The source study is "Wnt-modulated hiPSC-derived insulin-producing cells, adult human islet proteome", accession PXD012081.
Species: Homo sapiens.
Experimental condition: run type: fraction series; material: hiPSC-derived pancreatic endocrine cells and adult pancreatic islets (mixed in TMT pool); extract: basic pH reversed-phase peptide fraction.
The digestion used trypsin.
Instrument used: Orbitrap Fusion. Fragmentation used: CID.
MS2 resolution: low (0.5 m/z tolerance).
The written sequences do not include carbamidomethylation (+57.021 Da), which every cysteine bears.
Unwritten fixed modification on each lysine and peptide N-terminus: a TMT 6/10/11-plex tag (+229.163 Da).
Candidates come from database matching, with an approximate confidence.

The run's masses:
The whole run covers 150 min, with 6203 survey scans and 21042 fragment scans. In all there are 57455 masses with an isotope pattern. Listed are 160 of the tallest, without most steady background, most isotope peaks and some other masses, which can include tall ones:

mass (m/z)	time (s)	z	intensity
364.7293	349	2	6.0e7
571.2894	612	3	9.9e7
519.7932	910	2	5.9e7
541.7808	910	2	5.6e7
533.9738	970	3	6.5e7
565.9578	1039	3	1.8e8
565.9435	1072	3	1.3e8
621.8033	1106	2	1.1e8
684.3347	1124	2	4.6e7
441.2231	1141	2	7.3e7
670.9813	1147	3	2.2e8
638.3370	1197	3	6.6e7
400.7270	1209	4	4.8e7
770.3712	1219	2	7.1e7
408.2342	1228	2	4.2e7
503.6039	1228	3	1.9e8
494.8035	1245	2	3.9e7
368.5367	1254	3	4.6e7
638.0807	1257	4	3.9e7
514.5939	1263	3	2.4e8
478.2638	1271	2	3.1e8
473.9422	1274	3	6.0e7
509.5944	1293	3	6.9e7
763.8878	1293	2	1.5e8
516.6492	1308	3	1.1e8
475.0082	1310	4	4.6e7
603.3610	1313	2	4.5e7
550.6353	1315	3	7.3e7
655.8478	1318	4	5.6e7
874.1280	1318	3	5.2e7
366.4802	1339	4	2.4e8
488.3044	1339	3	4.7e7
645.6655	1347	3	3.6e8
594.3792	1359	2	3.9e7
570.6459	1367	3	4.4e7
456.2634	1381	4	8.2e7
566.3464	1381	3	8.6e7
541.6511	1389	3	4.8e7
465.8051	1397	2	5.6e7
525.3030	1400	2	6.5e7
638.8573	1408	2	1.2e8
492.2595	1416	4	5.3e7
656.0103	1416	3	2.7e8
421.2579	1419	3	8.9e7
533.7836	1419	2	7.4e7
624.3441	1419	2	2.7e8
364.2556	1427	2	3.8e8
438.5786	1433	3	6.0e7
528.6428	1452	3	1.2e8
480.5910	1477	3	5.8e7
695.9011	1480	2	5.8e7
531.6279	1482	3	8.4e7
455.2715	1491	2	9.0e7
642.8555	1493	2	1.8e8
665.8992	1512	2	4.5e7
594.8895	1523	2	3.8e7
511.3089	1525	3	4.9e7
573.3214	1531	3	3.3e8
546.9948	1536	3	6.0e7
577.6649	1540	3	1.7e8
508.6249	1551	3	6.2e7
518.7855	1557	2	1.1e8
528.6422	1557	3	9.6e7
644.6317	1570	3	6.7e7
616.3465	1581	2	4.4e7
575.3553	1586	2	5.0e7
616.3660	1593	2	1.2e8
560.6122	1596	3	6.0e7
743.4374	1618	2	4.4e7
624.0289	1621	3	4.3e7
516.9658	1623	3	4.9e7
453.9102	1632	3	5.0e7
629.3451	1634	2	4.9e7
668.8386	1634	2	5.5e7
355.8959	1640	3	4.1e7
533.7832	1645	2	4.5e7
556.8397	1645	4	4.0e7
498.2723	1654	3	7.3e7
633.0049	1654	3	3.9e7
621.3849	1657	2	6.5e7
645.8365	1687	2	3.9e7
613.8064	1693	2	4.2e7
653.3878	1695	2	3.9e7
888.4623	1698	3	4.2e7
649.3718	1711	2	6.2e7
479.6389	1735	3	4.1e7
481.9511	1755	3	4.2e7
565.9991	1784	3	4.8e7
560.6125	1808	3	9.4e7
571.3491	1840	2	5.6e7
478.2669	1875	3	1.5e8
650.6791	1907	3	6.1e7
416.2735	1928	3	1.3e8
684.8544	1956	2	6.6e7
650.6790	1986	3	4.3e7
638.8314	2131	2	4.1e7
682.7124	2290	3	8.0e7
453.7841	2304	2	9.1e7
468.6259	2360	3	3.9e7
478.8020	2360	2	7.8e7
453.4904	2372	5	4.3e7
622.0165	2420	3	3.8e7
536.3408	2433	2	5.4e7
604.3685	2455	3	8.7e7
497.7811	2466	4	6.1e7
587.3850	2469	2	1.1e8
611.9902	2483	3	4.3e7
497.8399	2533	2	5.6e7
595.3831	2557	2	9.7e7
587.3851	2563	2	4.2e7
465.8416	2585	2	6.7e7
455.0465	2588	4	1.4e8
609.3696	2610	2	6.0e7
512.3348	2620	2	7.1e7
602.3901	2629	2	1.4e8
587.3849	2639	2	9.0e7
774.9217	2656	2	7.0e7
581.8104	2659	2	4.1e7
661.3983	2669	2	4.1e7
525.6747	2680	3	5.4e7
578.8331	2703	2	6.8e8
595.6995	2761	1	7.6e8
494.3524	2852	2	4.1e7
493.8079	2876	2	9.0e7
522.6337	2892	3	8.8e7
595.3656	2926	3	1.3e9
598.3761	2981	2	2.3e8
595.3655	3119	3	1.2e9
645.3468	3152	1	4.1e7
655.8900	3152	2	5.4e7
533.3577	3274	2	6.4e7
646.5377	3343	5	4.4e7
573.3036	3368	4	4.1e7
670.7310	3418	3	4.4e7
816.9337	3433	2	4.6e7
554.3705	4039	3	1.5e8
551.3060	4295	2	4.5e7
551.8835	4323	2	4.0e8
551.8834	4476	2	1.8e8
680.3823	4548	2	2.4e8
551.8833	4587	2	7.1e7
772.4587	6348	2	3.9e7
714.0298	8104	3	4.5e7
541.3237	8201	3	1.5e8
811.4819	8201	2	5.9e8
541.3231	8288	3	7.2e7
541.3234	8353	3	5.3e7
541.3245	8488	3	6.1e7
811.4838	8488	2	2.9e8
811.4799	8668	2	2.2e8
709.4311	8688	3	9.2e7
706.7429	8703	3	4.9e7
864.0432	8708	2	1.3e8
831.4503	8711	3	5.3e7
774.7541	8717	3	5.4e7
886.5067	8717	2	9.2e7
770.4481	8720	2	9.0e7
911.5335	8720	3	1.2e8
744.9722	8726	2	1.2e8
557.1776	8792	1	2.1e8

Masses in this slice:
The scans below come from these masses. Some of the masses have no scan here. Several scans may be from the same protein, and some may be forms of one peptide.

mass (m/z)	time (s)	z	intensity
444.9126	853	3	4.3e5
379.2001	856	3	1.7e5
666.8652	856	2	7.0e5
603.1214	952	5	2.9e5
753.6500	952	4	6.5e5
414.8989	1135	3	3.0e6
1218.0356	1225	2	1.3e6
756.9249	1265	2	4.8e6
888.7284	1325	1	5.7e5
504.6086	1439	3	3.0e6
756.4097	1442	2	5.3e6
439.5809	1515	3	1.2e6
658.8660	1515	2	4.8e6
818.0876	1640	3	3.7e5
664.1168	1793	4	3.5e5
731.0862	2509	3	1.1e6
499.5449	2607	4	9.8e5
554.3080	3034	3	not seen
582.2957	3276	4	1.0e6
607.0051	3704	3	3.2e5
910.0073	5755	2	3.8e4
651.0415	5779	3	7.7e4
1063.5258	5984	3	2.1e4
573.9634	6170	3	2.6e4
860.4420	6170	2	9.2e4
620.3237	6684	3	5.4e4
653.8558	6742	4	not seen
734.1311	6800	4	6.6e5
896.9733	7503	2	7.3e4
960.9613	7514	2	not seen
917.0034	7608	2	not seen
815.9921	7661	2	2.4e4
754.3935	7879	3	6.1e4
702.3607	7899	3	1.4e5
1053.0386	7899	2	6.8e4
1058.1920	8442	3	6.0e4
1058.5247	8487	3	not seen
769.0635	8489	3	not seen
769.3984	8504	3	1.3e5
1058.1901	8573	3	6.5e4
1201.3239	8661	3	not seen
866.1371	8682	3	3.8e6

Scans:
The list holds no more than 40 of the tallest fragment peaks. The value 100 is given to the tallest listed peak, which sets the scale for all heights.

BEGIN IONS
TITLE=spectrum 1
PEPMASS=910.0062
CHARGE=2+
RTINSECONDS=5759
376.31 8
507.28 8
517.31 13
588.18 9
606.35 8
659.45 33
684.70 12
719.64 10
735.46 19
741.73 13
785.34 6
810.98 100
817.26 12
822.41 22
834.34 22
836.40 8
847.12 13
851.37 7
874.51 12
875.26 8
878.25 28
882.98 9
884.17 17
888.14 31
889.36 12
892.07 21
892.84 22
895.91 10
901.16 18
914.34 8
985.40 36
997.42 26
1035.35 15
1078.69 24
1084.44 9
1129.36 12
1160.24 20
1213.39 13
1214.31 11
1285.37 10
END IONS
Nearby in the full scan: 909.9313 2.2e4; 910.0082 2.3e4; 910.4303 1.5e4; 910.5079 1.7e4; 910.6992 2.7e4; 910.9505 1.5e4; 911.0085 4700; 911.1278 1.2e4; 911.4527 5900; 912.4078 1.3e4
Peptide: NYVEVYYPSVK (99%)
Protein: BEN domain-containing protein 3 (BEND3, Q5T5X7)
Fragment annotation: 376.31 is y1, 507.28 is b2, 588.18 is b3-H2O, 606.35 is b3, 659.45 is y4, 735.46 is b4, 817.26 is b5-NH3, 822.41 is y5, 834.34 is b5, 901.16 is p-H2O++, 985.40 is y6, 997.42 is b6, 1084.44 is y7, 1213.39 is y8, 1214.31 is y8 isotope

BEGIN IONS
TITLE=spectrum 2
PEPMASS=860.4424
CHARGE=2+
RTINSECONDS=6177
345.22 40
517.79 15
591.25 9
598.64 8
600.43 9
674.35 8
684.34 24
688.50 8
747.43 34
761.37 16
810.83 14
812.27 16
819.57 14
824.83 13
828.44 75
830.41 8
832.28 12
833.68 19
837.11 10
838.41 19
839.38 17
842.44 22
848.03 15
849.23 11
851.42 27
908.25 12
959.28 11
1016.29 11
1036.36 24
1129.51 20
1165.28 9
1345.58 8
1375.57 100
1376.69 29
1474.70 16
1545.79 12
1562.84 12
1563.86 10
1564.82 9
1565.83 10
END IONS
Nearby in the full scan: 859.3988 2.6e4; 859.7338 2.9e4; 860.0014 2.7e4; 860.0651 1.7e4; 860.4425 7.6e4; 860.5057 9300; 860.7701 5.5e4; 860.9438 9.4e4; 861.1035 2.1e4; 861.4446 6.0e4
Peptide: DPLEQFGISEEAR (99%)
Protein: Pleckstrin homology domain-containing family J member 1 (PLEKHJ1, Q9NW61)
Fragment annotation: 345.22 is b1, 591.25 is y5, 684.34 is b4, 688.50 is y12++, 761.37 is y7, 812.27 is b5, 851.42 is p-H2O++, 908.25 is y8, 959.28 is b6, 1016.29 is b7, 1036.36 is y9, 1129.51 is b8, 1165.28 is y10, 1345.58 is b10, 1375.57 is y12, 1376.69 is y12 isotope, 1474.70 is b11, 1545.79 is b12

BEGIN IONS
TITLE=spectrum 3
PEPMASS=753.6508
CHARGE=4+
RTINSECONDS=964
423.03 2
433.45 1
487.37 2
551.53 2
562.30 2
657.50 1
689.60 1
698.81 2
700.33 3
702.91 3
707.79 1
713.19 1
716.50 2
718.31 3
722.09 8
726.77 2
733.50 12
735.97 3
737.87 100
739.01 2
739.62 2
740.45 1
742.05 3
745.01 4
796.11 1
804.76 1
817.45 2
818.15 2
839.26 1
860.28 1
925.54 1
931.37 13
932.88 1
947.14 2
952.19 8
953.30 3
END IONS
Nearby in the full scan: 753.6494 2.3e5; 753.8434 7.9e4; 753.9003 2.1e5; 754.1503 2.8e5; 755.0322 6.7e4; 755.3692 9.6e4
Peptide: KQEEQM[Oxidation]ETEQQNKDEGK (90%)
Protein: PC4 and SFRS1-interacting protein (PSIP1, O75475)
Fragment annotation: 702.91 is y8++, 818.15 is y10++, 947.14 is y12-H2O++

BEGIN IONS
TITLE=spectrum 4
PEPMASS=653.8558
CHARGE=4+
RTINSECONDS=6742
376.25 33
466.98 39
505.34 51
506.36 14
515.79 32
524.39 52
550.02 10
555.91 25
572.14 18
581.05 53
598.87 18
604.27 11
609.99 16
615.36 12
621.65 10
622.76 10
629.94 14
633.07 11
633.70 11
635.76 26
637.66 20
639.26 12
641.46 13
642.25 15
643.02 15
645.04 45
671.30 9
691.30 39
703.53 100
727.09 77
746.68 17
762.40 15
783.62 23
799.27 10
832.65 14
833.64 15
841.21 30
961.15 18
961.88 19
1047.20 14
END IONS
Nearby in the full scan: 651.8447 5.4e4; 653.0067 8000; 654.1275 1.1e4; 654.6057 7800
Peptide: LAQENM[Oxidation]DLFKEQWEK (99%)
Protein: Catenin alpha-1 (CTNNA1, P35221)
Fragment annotation: 376.25 is y1, 505.34 is y2, 506.36 is y2 isotope, 524.39 is b7++, 581.05 is b8++, 671.30 is b4, 691.30 is y3, 727.09 is y7++, 783.62 is y8++, 841.21 is y9++, 961.88 is b12++

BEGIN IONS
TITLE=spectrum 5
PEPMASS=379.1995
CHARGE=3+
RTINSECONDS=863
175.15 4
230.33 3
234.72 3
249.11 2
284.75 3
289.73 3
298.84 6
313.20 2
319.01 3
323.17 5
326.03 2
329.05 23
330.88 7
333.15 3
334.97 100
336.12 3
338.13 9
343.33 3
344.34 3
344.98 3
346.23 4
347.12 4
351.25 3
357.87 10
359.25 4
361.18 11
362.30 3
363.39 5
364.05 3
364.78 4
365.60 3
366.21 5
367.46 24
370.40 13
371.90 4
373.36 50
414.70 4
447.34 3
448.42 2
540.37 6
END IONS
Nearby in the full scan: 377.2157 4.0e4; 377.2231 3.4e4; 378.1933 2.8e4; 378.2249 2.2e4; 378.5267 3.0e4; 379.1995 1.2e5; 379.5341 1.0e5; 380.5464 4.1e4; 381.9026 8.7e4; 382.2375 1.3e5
Peptide: THQAFM[Oxidation]R (25%); alternatively MNRGEGSR (20%); alternatively none of these (55%)
Protein: Integrin alpha-4 (ITGA4, P13612), if the peptide is right
Fragment annotation (first sequence): 175.15 is y1, 334.97 is y5++, 373.36 is p-H2O+++, 540.37 is y4

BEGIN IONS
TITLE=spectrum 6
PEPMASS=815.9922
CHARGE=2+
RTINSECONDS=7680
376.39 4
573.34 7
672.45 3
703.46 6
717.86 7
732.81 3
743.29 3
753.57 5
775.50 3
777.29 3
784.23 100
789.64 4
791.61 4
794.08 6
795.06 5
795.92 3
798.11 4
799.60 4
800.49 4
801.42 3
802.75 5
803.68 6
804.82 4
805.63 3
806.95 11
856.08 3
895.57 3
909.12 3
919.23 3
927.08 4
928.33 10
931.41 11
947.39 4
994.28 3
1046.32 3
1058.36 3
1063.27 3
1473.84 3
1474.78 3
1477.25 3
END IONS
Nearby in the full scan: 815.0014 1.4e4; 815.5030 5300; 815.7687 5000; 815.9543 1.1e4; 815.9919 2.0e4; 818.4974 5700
Peptide: VQQVEDLLTK (90%)
Protein: CDK5 regulatory subunit-associated protein 2 (CDK5RAP2, Q96SN8)
Fragment annotation: 376.39 is y1, 573.34 is y3-NH3, 703.46 is y4, 806.95 is p-H2O++, 928.33 is b6, 947.39 is y6

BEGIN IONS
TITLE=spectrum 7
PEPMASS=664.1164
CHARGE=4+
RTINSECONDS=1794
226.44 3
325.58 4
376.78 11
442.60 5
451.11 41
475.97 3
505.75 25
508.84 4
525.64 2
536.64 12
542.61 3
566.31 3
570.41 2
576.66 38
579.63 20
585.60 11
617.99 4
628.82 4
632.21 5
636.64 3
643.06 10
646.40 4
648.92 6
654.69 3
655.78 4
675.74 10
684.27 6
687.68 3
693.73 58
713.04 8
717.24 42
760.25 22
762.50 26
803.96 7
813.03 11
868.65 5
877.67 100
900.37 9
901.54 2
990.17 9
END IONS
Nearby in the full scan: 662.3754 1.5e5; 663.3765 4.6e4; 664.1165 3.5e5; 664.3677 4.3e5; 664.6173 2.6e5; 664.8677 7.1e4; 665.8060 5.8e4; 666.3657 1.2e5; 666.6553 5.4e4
Peptide: KGHEENGDVVTEPQVAEK (99%)
Protein: ATP-binding cassette sub-family F member 2 (ABCF2, Q9UG63)
Fragment annotation: 451.11 is y6++, 505.75 is y2, 566.31 is y8++, 576.66 is y3, 585.60 is b12+++, 675.74 is y4, 693.73 is b15+++, 713.04 is b9++, 717.24 is b16+++, 762.50 is b10++, 813.03 is b11++, 877.67 is b12++, 990.17 is b14++

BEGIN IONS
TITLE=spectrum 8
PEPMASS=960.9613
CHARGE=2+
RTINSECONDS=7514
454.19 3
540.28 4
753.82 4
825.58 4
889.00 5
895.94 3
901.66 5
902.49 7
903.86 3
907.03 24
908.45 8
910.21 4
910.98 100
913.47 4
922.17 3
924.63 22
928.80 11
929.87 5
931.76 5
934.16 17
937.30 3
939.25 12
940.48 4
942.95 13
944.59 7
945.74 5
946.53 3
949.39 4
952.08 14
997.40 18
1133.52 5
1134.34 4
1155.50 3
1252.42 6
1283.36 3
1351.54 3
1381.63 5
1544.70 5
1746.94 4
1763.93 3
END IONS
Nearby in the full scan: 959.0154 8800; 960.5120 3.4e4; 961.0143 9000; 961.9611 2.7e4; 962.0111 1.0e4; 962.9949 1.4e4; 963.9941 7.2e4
Peptide: FNFNGDTQVEMSFR (99%)
Protein: Sorbin and SH3 domain-containing protein 1 (SORBS1, Q9BX66)
Fragment annotation: 540.28 is y4, 924.63 is b6, 952.08 is p-H2O++, 997.40 is y8, 1252.42 is b9, 1283.36 is y11, 1381.63 is b10, 1544.70 is y13, 1746.94 is b13

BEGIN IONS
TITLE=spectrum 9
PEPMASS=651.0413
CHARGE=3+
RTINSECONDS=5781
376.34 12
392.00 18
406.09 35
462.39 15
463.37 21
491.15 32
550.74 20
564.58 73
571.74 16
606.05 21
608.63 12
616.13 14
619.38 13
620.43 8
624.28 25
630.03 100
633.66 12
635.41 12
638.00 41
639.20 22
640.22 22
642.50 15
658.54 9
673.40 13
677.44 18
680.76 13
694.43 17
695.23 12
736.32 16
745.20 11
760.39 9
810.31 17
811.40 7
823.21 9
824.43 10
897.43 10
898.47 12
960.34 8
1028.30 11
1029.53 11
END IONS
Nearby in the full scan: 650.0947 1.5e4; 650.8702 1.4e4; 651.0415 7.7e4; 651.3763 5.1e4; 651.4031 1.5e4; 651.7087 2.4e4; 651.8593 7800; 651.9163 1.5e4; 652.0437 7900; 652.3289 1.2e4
Peptide: TLATGHLGFM[Oxidation]ITSK (99%)
Protein: FRAS1-related extracellular matrix protein 2 (FREM2, Q5SZK8)
Fragment annotation: 376.34 is y1, 406.09 is b6++, 462.39 is b7++, 463.37 is y2, 491.15 is b8++, 564.58 is b9++ or y3, 571.74 is y8++, 638.00 is b10++, 640.22 is y9++, 673.40 is b5, 677.44 is y4, 694.43 is b11++, 745.20 is b12++, 824.43 is y5

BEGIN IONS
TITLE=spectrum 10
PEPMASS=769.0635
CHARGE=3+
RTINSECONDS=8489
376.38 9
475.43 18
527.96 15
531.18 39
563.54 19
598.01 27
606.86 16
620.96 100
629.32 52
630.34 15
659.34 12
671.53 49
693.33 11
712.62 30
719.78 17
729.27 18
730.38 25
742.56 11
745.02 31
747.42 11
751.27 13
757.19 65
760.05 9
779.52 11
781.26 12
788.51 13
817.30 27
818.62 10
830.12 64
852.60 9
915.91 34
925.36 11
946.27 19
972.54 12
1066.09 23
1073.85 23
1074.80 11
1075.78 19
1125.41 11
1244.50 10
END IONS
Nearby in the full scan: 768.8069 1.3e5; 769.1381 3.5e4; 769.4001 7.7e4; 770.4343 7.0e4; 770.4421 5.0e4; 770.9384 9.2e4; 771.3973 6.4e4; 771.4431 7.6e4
Peptide: ITGLDPVEASFESTPEEVR (90%)
Protein: Inactive pancreatic lipase-related protein 1 (PNLIPRP1, P54315)
Fragment annotation: 563.54 is b9++, 598.01 is b10-H2O++, 606.86 is b10++, 629.32 is y5, 630.34 is y5 isotope, 671.53 is b11-H2O++, 729.27 is b5, 730.38 is y6, 745.02 is b12++, 779.52 is b13-H2O++, 788.51 is b13++, 817.30 is y7, 830.12 is b14-H2O++, 925.36 is b7, 946.27 is y8, 1066.09 is b18++, 1125.41 is b9

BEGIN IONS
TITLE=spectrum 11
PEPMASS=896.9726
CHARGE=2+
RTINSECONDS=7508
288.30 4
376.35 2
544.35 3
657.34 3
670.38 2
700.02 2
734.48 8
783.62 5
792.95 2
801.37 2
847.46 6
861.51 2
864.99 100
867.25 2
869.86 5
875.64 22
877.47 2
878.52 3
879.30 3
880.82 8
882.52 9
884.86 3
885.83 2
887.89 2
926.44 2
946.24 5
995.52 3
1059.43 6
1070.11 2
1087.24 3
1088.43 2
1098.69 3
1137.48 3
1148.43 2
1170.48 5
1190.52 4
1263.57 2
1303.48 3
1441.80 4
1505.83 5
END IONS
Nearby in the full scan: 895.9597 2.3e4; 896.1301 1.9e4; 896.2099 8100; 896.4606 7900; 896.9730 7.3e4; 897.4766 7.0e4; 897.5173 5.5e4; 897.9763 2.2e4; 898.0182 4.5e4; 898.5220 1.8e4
Peptide: M[Oxidation]IIMLPDETTDLR (80%); alternatively none of these (20%)
Protein: Serpin B6 (SERPINB6, P35237), if the peptide is right
Fragment annotation: 288.30 is y2, 847.46 is b5, 887.89 is p-H2O++, 926.44 is b6-H2O, 946.24 is y8, 1170.48 is b8-H2O, 1190.52 is y10, 1303.48 is y11, 1505.83 is b11

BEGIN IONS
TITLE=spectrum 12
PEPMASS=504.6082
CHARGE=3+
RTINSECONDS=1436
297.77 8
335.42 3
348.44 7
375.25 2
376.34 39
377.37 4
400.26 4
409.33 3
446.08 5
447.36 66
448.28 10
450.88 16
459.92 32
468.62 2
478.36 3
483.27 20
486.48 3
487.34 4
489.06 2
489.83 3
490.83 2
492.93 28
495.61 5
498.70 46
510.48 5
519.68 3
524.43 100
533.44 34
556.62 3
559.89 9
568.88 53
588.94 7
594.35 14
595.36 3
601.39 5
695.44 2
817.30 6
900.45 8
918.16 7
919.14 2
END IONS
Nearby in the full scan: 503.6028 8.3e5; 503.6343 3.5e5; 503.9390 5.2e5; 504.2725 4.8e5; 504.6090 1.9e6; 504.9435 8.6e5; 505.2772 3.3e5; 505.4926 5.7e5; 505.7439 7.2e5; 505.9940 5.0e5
Peptide: QGGESETFAK (99%)
Protein: Mothers against decapentaplegic homolog 4 (SMAD4, Q13485)
Fragment annotation: 297.77 is y3++, 348.44 is y4++, 376.34 is y1, 377.37 is y1 isotope, 400.26 is b6-H2O++, 409.33 is b6++, 447.36 is y2, 448.28 is y2 isotope, 450.88 is b7-H2O++, 459.92 is b7++, 498.70 is p-H2O+++, 524.43 is b8-H2O++, 533.44 is b8++, 559.89 is b9-H2O++, 568.88 is b9++, 594.35 is y3, 595.36 is y3 isotope, 601.39 is b4, 695.44 is y4, 817.30 is b6, 900.45 is b7-H2O

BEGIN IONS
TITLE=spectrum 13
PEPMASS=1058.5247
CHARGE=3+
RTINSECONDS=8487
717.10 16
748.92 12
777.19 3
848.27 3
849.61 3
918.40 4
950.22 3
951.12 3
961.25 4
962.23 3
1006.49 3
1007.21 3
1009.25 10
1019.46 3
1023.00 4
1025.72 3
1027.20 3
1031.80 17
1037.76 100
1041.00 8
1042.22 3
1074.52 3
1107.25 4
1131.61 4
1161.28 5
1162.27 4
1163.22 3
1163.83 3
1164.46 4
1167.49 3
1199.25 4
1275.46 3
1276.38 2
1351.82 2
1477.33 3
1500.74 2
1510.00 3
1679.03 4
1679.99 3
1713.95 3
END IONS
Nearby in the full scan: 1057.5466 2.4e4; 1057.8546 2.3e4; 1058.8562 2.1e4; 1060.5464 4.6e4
Peptide: NEM[Oxidation]NCKEDQFQLSLLAAMGNTQR picked at isotope +1 (30%); alternatively N[Deamidated]EM[Oxidation]NCKEDQFQLSLLAAMGNTQR (20%); alternatively NEM[Oxidation]N[Deamidated]CKEDQFQLSLLAAMGNTQR (20%); alternatively none of these (30%)
Protein: Coatomer subunit beta (COPB1, P53618), if the peptide is right
Fragment annotation (first sequence): 717.10 is b4-NH3, 777.19 is y7, 848.27 is y8, 1006.49 is b12++, 1074.52 is y10, 1161.28 is y11

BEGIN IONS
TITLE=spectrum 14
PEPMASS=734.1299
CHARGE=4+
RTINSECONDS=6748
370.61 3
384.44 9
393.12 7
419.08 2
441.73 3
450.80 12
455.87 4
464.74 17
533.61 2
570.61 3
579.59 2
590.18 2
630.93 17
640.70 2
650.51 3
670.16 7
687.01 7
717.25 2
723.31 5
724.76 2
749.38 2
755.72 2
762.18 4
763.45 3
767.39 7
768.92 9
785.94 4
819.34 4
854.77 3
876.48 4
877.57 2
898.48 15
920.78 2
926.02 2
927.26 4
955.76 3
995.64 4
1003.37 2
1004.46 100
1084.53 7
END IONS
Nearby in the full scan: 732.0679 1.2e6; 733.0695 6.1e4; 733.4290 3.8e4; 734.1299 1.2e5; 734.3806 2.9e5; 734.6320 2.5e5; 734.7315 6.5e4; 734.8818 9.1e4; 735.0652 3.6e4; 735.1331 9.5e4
Peptide: TIADHCPDSACKQDLLAYLQR (99%)
Protein: Catenin alpha-1 (CTNNA1, P35221)
Fragment annotation: 384.44 is b5++, 763.45 is y6, 767.39 is b5, 768.92 is y17+++, 876.48 is y7, 877.57 is y7 isotope, 898.48 is y13++, 1004.46 is y15++

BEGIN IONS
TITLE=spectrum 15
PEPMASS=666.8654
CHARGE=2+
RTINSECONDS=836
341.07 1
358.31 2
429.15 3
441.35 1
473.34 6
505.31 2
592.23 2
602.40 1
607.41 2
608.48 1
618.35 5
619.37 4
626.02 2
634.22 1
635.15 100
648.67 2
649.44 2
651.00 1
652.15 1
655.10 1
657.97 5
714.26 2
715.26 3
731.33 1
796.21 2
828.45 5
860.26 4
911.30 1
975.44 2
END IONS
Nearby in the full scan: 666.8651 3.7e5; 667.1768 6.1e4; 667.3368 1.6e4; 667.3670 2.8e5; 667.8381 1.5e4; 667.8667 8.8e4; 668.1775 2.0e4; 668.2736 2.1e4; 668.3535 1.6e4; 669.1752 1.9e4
Peptide: QM[Oxidation]PEEPK (90%)
Protein: SEC23-interacting protein (SEC23IP, Q9Y6Y8)
Fragment annotation: 473.34 is y2, 505.31 is b2, 657.97 is p-H2O++, 828.45 is y5, 860.26 is b5

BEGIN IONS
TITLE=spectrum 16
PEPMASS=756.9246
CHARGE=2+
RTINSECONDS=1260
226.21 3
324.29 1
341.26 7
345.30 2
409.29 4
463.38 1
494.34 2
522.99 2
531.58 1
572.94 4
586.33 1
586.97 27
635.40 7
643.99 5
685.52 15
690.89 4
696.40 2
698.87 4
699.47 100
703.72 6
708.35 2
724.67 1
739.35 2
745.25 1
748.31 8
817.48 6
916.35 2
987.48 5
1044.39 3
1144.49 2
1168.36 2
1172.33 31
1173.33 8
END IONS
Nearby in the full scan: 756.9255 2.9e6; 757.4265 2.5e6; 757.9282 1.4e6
Peptide: DKDVAGQPQP (99%)
Protein: Large neutral amino acids transporter small subunit 2 (SLC7A8, Q9UHI5)
Fragment annotation: 341.26 is y3, 586.97 is b7++, 635.40 is b8++, 685.52 is b2-NH3, 699.47 is b9++, 817.48 is b3, 916.35 is b4, 987.48 is b5, 1044.39 is b6, 1168.36 is y9, 1172.33 is b7, 1173.33 is b7 isotope

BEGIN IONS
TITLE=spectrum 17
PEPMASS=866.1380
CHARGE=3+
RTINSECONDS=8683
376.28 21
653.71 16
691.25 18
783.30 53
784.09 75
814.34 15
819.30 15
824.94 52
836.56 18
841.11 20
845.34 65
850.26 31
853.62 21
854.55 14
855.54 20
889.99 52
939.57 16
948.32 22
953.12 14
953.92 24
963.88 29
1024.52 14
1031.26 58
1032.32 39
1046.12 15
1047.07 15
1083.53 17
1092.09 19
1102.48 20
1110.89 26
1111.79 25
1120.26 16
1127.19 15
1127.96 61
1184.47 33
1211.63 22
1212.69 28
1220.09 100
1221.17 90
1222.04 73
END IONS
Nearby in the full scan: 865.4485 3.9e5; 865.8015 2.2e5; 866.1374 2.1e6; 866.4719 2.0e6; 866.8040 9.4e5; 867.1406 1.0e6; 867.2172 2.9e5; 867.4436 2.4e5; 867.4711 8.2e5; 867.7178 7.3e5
Against scan 4, this peptide measures about 16.00 Da lighter. The peaks in common include scan 4's y1, y3, y8++ and y9++. Shifted by that mass, divided by the ion's charge: scan 4's b12++ to 953.92.
Peptide: LAQENMDLFKEQWEK (99%)
Protein: Catenin alpha-1 (CTNNA1, P35221)
Fragment annotation: 376.28 is y1, 691.25 is y3, 783.30 is y8++, 819.30 is y4, 824.94 is b10++, 841.11 is y9++, 948.32 is y5, 953.92 is b12++, 963.88 is y11++, 1031.26 is b7, 1032.32 is b7 isotope, 1092.09 is y13++, 1102.48 is b14-NH3++ or b14-H2O++, 1110.89 is b14++, 1127.96 is y14++

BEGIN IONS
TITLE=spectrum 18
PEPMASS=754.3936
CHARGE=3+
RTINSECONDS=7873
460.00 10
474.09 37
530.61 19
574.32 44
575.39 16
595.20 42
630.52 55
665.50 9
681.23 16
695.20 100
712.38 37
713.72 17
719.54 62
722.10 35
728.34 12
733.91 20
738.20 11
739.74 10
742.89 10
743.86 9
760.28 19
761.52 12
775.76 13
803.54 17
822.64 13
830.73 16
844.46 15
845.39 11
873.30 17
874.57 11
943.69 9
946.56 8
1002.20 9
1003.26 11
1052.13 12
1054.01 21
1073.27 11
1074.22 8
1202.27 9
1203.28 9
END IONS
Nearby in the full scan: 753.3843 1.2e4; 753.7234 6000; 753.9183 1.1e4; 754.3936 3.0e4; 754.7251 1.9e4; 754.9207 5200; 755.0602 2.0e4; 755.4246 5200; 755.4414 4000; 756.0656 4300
Peptide: AGPWAPHLEAELWPSQSR (90%)
Protein: Protein-glucosylgalactosylhydroxylysine glucosidase (PGGHG, Q32M88)
Fragment annotation: 474.09 is b7++, 574.32 is y5, 575.39 is y5 isotope, 595.20 is b9++, 630.52 is b10++, 695.20 is b11++, 712.38 is b5, 760.28 is y6, 775.76 is y13++, 844.46 is b13++, 873.30 is y7, 946.56 is b7, 1002.20 is y8, 1073.27 is y9, 1074.22 is y9 isotope

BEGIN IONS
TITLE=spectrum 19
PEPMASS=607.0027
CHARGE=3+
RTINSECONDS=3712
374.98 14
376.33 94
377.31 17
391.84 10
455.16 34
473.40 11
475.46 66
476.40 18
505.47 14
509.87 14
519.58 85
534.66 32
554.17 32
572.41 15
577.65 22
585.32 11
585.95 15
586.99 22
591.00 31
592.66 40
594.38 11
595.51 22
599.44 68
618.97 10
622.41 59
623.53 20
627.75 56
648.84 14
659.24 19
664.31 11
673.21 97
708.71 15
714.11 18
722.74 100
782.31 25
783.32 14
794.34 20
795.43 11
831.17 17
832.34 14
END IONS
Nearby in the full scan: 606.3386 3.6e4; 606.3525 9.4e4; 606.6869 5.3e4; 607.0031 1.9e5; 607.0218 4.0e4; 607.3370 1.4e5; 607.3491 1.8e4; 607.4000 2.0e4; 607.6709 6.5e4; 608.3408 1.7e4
Peptide: HNLSLNECFVK (99%)
Protein: Forkhead box protein S1 (FOXS1, O43638) (or a close relative)
Fragment annotation: 376.33 is y1, 377.31 is y1 isotope, 391.84 is y4++, 455.16 is b6++, 475.46 is y2, 476.40 is y2 isotope, 519.58 is b7++, 594.38 is b3, 599.44 is b8++, 622.41 is y3, 623.53 is y3 isotope, 673.21 is b9++, 722.74 is b10++, 782.31 is y4, 783.32 is y4 isotope, 794.34 is b5, 795.43 is b5 isotope

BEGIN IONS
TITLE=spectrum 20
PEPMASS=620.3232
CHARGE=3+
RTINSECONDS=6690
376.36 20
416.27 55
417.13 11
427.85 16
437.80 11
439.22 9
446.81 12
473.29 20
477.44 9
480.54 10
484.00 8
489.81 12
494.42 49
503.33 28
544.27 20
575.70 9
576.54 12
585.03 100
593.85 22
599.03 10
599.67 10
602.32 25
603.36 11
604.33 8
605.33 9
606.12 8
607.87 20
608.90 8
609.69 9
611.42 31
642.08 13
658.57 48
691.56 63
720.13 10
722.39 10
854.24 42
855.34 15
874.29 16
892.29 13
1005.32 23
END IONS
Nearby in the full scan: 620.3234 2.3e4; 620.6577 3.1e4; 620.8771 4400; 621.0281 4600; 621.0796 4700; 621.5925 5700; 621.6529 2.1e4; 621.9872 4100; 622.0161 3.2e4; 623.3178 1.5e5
Peptide: M[Oxidation]VTLDSIYFQPGSR (99%)
Protein: FRAS1-related extracellular matrix protein 2 (FREM2, Q5SZK8)
Fragment annotation: 416.27 is y4, 417.13 is y4 isotope, 427.85 is y7++, 484.00 is y8++, 494.42 is b7-H2O++, 503.33 is b7++, 544.27 is y5, 585.03 is b8++ or y10++, 642.08 is y11++, 658.57 is b9++, 722.39 is b10++, 854.24 is y7, 855.34 is y7 isotope, 874.29 is b6-H2O, 892.29 is b6, 1005.32 is b7

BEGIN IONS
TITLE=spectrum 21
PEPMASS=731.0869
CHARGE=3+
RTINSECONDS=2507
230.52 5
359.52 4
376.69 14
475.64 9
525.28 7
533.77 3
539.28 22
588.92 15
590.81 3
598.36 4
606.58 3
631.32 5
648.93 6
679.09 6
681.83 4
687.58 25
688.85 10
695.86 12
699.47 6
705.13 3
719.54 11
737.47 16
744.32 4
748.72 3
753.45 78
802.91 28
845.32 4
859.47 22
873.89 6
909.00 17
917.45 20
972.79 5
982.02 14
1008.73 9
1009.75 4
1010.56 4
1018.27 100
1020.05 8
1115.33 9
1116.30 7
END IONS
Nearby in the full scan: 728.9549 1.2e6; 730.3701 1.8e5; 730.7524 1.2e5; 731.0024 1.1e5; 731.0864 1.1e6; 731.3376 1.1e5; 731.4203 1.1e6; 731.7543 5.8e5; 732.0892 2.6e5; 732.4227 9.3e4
Peptide: ESGSEKPSEDVLVK (99%)
Protein: A-kinase anchor protein 17A (AKAP17A, Q02040)
Fragment annotation: 376.69 is y1, 475.64 is y2, 539.28 is b6++, 588.92 is y3, 631.32 is b8++, 687.58 is y4, 695.86 is b9++, 719.54 is b5, 744.32 is b10-H2O++, 802.91 is b11++ or y5, 845.32 is y11++, 873.89 is y12++, 917.45 is y13++

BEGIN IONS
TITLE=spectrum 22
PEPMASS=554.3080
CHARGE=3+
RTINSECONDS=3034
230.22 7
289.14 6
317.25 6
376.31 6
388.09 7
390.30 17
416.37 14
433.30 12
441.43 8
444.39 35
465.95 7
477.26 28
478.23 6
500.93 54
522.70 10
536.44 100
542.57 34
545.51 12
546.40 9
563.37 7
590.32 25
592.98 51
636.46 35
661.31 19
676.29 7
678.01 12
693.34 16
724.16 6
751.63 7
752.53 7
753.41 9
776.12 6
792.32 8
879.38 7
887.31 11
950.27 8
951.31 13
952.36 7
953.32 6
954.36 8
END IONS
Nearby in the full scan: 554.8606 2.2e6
Peptide: EVETQALALSTNR (99%)
Protein: Nucleolar protein 9 (NOP9, Q86U38)
Fragment annotation: 289.14 is y2, 390.30 is y3, 444.39 is b6++, 477.26 is y4, 500.93 is b7++, 536.44 is b8++, 590.32 is y5, 592.98 is b9++, 636.46 is b10++, 661.31 is y6, 678.01 is b11-H2O++

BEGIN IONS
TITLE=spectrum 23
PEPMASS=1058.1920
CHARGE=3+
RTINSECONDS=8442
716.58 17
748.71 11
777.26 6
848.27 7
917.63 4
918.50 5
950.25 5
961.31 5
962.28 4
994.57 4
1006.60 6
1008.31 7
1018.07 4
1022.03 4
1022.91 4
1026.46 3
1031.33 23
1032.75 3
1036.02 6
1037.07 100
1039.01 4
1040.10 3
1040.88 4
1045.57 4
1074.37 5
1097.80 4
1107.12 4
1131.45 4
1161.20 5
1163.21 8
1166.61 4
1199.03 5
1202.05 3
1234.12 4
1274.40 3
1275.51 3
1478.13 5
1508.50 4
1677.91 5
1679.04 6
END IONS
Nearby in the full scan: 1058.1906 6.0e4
Peptide: NEM[Oxidation]NCKEDQFQLSLLAAMGNTQR (90%)
Protein: Coatomer subunit beta (COPB1, P53618)
Fragment annotation: 748.71 is b8++, 777.26 is y7, 848.27 is y8, 1006.60 is b12++, 1074.37 is y10, 1163.21 is b15++, 1234.12 is b17++, 1677.91 is y15, 1679.04 is y15 isotope

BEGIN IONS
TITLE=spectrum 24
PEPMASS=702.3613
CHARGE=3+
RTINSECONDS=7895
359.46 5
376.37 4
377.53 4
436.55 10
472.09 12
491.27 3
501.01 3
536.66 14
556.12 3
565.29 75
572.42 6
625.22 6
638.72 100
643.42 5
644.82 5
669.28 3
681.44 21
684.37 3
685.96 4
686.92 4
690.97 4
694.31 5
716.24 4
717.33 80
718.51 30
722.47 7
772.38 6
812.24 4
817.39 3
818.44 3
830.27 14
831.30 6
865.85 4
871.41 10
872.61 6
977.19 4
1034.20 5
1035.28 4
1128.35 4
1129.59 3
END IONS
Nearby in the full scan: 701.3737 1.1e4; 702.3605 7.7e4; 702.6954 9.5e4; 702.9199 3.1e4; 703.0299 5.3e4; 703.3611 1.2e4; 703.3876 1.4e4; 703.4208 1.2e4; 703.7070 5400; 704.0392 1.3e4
Peptide: NEVSLVAEGFLPEDGSGR (99%)
Protein: Elongator complex protein 1 (ELP1, O95163)
Fragment annotation: 436.55 is b6++, 472.09 is b7++, 491.27 is y5, 536.66 is b8++, 565.29 is b9++, 572.42 is b3, 638.72 is b10++, 717.33 is y7, 718.51 is y7 isotope, 772.38 is b5, 812.24 is y8-H2O, 830.27 is y8, 831.30 is y8 isotope, 871.41 is b6

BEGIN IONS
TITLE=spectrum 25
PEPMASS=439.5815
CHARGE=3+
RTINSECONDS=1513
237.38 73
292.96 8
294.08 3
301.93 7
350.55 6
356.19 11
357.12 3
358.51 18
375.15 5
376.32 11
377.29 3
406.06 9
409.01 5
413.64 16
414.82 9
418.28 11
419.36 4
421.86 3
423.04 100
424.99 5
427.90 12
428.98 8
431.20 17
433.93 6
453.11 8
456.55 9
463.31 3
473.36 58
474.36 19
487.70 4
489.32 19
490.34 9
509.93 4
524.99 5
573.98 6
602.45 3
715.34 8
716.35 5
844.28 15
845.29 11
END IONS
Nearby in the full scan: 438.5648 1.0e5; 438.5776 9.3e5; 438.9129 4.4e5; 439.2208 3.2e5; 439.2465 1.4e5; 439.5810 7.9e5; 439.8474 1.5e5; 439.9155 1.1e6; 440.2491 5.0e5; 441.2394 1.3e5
Peptide: QMPEEPK (99%)
Protein: SEC23-interacting protein (SEC23IP, Q9Y6Y8)
Fragment annotation: 237.38 is y2++, 358.51 is b4++, 376.32 is y1, 377.29 is y1 isotope, 413.64 is b5-H2O++, 423.04 is b5++, 473.36 is y2, 474.36 is y2 isotope, 489.32 is b2, 602.45 is y3, 715.34 is b4, 716.35 is b4 isotope

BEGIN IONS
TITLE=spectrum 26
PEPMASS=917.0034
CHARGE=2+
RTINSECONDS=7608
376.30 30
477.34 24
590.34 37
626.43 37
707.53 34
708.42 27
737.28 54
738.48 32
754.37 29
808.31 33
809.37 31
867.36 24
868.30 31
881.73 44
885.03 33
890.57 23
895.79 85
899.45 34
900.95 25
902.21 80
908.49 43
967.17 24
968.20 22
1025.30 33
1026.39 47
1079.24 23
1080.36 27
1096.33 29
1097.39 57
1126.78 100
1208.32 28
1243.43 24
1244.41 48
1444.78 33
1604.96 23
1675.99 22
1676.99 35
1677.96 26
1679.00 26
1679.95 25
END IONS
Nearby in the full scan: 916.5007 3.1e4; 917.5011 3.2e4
Peptide: CSLFASALQSYK (99%)
Protein: Protein mono-ADP-ribosyltransferase PARP16 (PARP16, Q8N5Y8)
Fragment annotation: 376.30 is y1, 477.34 is b2, 590.34 is b3, 626.43 is y3, 737.28 is b4, 738.48 is b4 isotope, 754.37 is y4, 808.31 is b5, 867.36 is y5, 1025.30 is y7, 1096.33 is y8, 1243.43 is y9

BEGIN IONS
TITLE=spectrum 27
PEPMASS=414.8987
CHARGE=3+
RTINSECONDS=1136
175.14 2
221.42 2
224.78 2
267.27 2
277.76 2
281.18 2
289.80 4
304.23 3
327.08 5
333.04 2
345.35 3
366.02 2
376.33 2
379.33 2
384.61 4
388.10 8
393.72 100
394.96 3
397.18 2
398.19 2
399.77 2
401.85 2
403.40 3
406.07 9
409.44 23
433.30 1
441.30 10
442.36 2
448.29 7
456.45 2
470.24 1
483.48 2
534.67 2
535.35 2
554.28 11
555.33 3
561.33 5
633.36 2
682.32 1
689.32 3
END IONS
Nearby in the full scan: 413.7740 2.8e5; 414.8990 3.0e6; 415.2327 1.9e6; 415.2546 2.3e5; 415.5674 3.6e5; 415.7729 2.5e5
Peptide: AM[Oxidation]LQLHER (99%)
Protein: Integrator complex subunit 4 (INTS4, Q96HW7)
Fragment annotation: 277.76 is y4++, 304.23 is y2, 345.35 is b4++, 401.85 is b5++, 441.30 is y3, 442.36 is y3 isotope, 448.29 is b2, 554.28 is y4, 555.33 is y4 isotope, 561.33 is b3, 689.32 is b4

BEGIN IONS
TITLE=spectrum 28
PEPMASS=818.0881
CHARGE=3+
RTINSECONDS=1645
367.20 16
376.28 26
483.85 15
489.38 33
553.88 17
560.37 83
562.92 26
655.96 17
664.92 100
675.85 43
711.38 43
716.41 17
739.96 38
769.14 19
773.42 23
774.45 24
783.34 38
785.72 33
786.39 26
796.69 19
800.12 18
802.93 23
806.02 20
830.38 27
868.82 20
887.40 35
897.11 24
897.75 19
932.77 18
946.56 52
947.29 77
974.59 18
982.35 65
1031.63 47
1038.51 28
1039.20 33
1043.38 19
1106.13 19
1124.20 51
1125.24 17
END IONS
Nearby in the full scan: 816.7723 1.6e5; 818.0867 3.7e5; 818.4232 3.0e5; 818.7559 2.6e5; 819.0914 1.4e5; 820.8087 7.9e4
Peptide: HPGGGESDASPEAGSGGGGVALK (99%)
Protein: Large neutral amino acids transporter small subunit 2 (SLC7A8, Q9UHI5)
Fragment annotation: 367.20 is b1, 376.28 is y1, 483.85 is b8++, 489.38 is y2, 560.37 is y3, 562.92 is b10++, 655.96 is y13-H2O++, 664.92 is y13++, 675.85 is b12++, 711.38 is b13++, 716.41 is y5, 739.96 is b14++, 773.42 is y6, 774.45 is b15-H2O++, 783.34 is b15++, 802.93 is b16-H2O++, 830.38 is y7, 868.82 is b18++, 887.40 is y8, 897.75 is b19++, 947.29 is b20++, 974.59 is y9, 982.35 is b21++, 1031.63 is y10, 1039.20 is b22++, 1043.38 is y22++

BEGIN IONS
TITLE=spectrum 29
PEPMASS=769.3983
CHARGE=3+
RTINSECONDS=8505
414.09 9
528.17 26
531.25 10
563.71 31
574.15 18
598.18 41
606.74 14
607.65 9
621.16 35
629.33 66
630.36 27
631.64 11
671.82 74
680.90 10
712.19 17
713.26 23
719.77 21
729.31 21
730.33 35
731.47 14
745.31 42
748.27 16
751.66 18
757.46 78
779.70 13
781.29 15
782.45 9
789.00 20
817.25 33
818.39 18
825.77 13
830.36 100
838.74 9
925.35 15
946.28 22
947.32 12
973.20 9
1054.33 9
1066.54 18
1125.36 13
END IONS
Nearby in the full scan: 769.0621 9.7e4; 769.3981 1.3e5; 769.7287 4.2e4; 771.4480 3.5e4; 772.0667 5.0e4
Peptide: ITGLDPVEASFESTPEEVR picked at isotope +1 (90%)
Protein: Inactive pancreatic lipase-related protein 1 (PNLIPRP1, P54315)
Fragment annotation: 563.71 is b9++, 606.74 is b10++, 629.33 is y5, 630.36 is y5 isotope, 713.26 is y6-NH3, 729.31 is b5, 730.33 is y6, 731.47 is y6 isotope, 745.31 is b12++, 789.00 is y14++, 817.25 is y7, 818.39 is y7 isotope, 838.74 is b14++, 925.35 is b7, 946.28 is y8, 947.32 is y8 isotope, 1054.33 is b8, 1125.36 is b9

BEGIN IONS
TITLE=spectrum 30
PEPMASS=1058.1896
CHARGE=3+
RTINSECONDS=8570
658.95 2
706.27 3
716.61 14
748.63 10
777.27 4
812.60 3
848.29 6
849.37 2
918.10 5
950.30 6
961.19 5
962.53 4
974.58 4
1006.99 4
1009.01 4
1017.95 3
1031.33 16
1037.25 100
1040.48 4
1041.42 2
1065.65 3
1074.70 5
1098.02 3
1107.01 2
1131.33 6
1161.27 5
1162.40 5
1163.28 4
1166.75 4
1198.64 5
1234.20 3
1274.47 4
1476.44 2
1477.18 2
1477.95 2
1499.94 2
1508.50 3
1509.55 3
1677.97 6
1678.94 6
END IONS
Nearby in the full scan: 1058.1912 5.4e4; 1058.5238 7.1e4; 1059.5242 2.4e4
The same precursor as scan 23, but 2 min later. Recurring here: that scan's b8++, b17++, y7, y8 and y15.
Peptide: NEM[Oxidation]NCKEDQFQLSLLAAMGNTQR (90%)
Protein: Coatomer subunit beta (COPB1, P53618)
Fragment annotation: 706.27 is y6, 748.63 is b8++, 777.27 is y7, 848.29 is y8, 849.37 is y8 isotope, 1198.64 is b16++, 1234.20 is b17++, 1274.47 is y12, 1499.94 is b22++, 1677.97 is y15, 1678.94 is y15 isotope

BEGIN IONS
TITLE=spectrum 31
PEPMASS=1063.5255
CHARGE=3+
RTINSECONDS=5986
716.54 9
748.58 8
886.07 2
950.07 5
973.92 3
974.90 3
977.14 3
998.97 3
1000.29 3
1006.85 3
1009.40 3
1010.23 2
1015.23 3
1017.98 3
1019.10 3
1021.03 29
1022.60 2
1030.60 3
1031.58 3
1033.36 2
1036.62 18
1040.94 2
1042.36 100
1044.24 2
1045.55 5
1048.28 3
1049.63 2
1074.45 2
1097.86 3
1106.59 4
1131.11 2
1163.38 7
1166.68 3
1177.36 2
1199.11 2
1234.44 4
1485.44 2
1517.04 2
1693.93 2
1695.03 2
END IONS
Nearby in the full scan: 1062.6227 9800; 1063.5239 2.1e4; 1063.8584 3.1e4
Peptide: NEM[Oxidation]NCKEDQFQLSLLAAM[Oxidation]GNTQR (90%)
Protein: Coatomer subunit beta (COPB1, P53618)
Fragment annotation: 716.54 is b4-H2O, 748.58 is b8++, 886.07 is b10++, 950.07 is b11++, 1106.59 is b14++, 1693.93 is y15, 1695.03 is y15 isotope

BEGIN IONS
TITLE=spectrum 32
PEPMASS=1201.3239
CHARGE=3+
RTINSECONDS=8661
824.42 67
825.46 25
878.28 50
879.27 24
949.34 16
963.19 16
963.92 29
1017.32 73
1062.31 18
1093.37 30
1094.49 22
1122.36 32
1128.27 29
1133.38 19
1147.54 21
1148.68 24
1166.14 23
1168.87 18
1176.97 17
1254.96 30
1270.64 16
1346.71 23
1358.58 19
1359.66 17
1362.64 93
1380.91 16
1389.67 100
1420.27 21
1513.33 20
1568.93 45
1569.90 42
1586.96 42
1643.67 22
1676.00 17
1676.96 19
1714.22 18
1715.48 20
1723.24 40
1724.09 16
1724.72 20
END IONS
Peptide: SIFGEDALANVSIEKPIHQ[Deamidated]GPDAAVTGHIR (45%); alternatively SIFGEDALANVSIEKPIHQGPDAAVTGHIR picked at isotope +1 (15%); alternatively SIFGEDALAN[Deamidated]VSIEKPIHQGPDAAVTGHIR (10%); alternatively none of these (30%)
Protein: Coatomer subunit beta (COPB1, P53618), if the peptide is right
Fragment annotation (first sequence): 824.42 is y8, 825.46 is y8 isotope, 878.28 is b6, 879.27 is b6 isotope, 949.34 is b7, 963.92 is y16++, 1017.32 is b15++, 1093.37 is y11, 1094.49 is y11 isotope, 1122.36 is b17++, 1133.38 is b9, 1254.96 is b19++, 1270.64 is y22++, 1346.71 is b11, 1362.64 is y24++, 1380.91 is b22-H2O++, 1389.67 is b22++, 1420.27 is y25++, 1513.33 is y27++, 1586.96 is y28++, 1643.67 is y29++, 1676.00 is b14, 1676.96 is b14 isotope, 1714.22 is b29++

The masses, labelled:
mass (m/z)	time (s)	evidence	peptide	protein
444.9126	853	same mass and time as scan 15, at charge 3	QM[Oxidation]PEEPK	SEC23IP
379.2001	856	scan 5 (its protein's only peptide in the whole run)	THQAFM[Oxidation]R (only a guess)	ITGA4, if the peptide is right (rests on one peptide)
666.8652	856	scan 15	QM[Oxidation]PEEPK	SEC23IP
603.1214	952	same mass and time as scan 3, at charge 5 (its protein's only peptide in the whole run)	KQEEQM[Oxidation]ETEQQNKDEGK	PSIP1 (rests on one peptide)
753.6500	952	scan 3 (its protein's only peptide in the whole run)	KQEEQM[Oxidation]ETEQQNKDEGK	PSIP1 (rests on one peptide)
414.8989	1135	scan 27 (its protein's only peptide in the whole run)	AM[Oxidation]LQLHER	INTS4 (rests on one peptide)
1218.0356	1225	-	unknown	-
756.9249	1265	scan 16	DKDVAGQPQP	SLC7A8
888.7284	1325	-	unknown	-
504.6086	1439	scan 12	QGGESETFAK	SMAD4
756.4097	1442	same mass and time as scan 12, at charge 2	QGGESETFAK	SMAD4
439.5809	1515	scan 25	QMPEEPK	SEC23IP
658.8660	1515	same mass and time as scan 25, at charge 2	QMPEEPK	SEC23IP
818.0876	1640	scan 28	HPGGGESDASPEAGSGGGGVALK	SLC7A8
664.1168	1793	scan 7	KGHEENGDVVTEPQVAEK	ABCF2
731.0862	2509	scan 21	ESGSEKPSEDVLVK	AKAP17A
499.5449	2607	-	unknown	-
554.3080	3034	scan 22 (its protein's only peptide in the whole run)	EVETQALALSTNR	NOP9 (rests on one peptide)
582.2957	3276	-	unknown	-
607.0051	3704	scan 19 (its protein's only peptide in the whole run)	HNLSLNECFVK	FOXS1 (or a close relative) (rests on one peptide)
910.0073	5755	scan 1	NYVEVYYPSVK	BEND3
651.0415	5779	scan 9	TLATGHLGFM[Oxidation]ITSK	FREM2
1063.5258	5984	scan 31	NEM[Oxidation]NCKEDQFQLSLLAAM[Oxidation]GNTQR	COPB1
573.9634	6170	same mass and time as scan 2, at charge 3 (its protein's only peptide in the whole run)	DPLEQFGISEEAR	PLEKHJ1 (rests on one peptide)
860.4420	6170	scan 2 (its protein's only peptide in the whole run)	DPLEQFGISEEAR	PLEKHJ1 (rests on one peptide)
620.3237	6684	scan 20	M[Oxidation]VTLDSIYFQPGSR	FREM2
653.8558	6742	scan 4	LAQENM[Oxidation]DLFKEQWEK	CTNNA1
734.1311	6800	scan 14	TIADHCPDSACKQDLLAYLQR	CTNNA1
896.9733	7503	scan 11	M[Oxidation]IIMLPDETTDLR (uncertain)	SERPINB6, if the peptide is right
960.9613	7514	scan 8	FNFNGDTQVEMSFR	SORBS1
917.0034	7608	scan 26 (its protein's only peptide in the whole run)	CSLFASALQSYK	PARP16 (rests on one peptide)
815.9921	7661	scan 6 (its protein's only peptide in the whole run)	VQQVEDLLTK	CDK5RAP2 (rests on one peptide)
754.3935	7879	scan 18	AGPWAPHLEAELWPSQSR	PGGHG
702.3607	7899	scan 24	NEVSLVAEGFLPEDGSGR	ELP1
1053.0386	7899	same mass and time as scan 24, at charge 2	NEVSLVAEGFLPEDGSGR	ELP1
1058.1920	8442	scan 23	NEM[Oxidation]NCKEDQFQLSLLAAMGNTQR	COPB1
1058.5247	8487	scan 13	NEM[Oxidation]NCKEDQFQLSLLAAMGNTQR picked at isotope +1 (only a guess)	COPB1, if the peptide is right
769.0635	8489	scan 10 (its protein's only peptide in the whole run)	ITGLDPVEASFESTPEEVR	PNLIPRP1 (rests on one peptide)
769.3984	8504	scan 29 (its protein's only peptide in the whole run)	ITGLDPVEASFESTPEEVR picked at isotope +1	PNLIPRP1 (rests on one peptide)
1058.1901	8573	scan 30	NEM[Oxidation]NCKEDQFQLSLLAAMGNTQR	COPB1
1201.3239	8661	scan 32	SIFGEDALANVSIEKPIHQ[Deamidated]GPDAAVTGHIR (only a guess)	COPB1, if the peptide is right
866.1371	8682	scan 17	LAQENMDLFKEQWEK	CTNNA1

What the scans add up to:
- Scans 4, 14 and 17: 2 peptides of Catenin alpha-1 (CTNNA1, P35221). These scans cover residues 479-493 and 762-782 of its 906 residues.
- Scans 9 and 20: 2 peptides of FRAS1-related extracellular matrix protein 2 (FREM2, Q5SZK8). These scans cover residues 1669-1682 and 2464-2477 of its 3169 residues.
- Scans 16 and 28: 2 peptides of Large neutral amino acids transporter small subunit 2 (SLC7A8, Q9UHI5). These scans cover residues 15-37 and 526-535 of its 535 residues.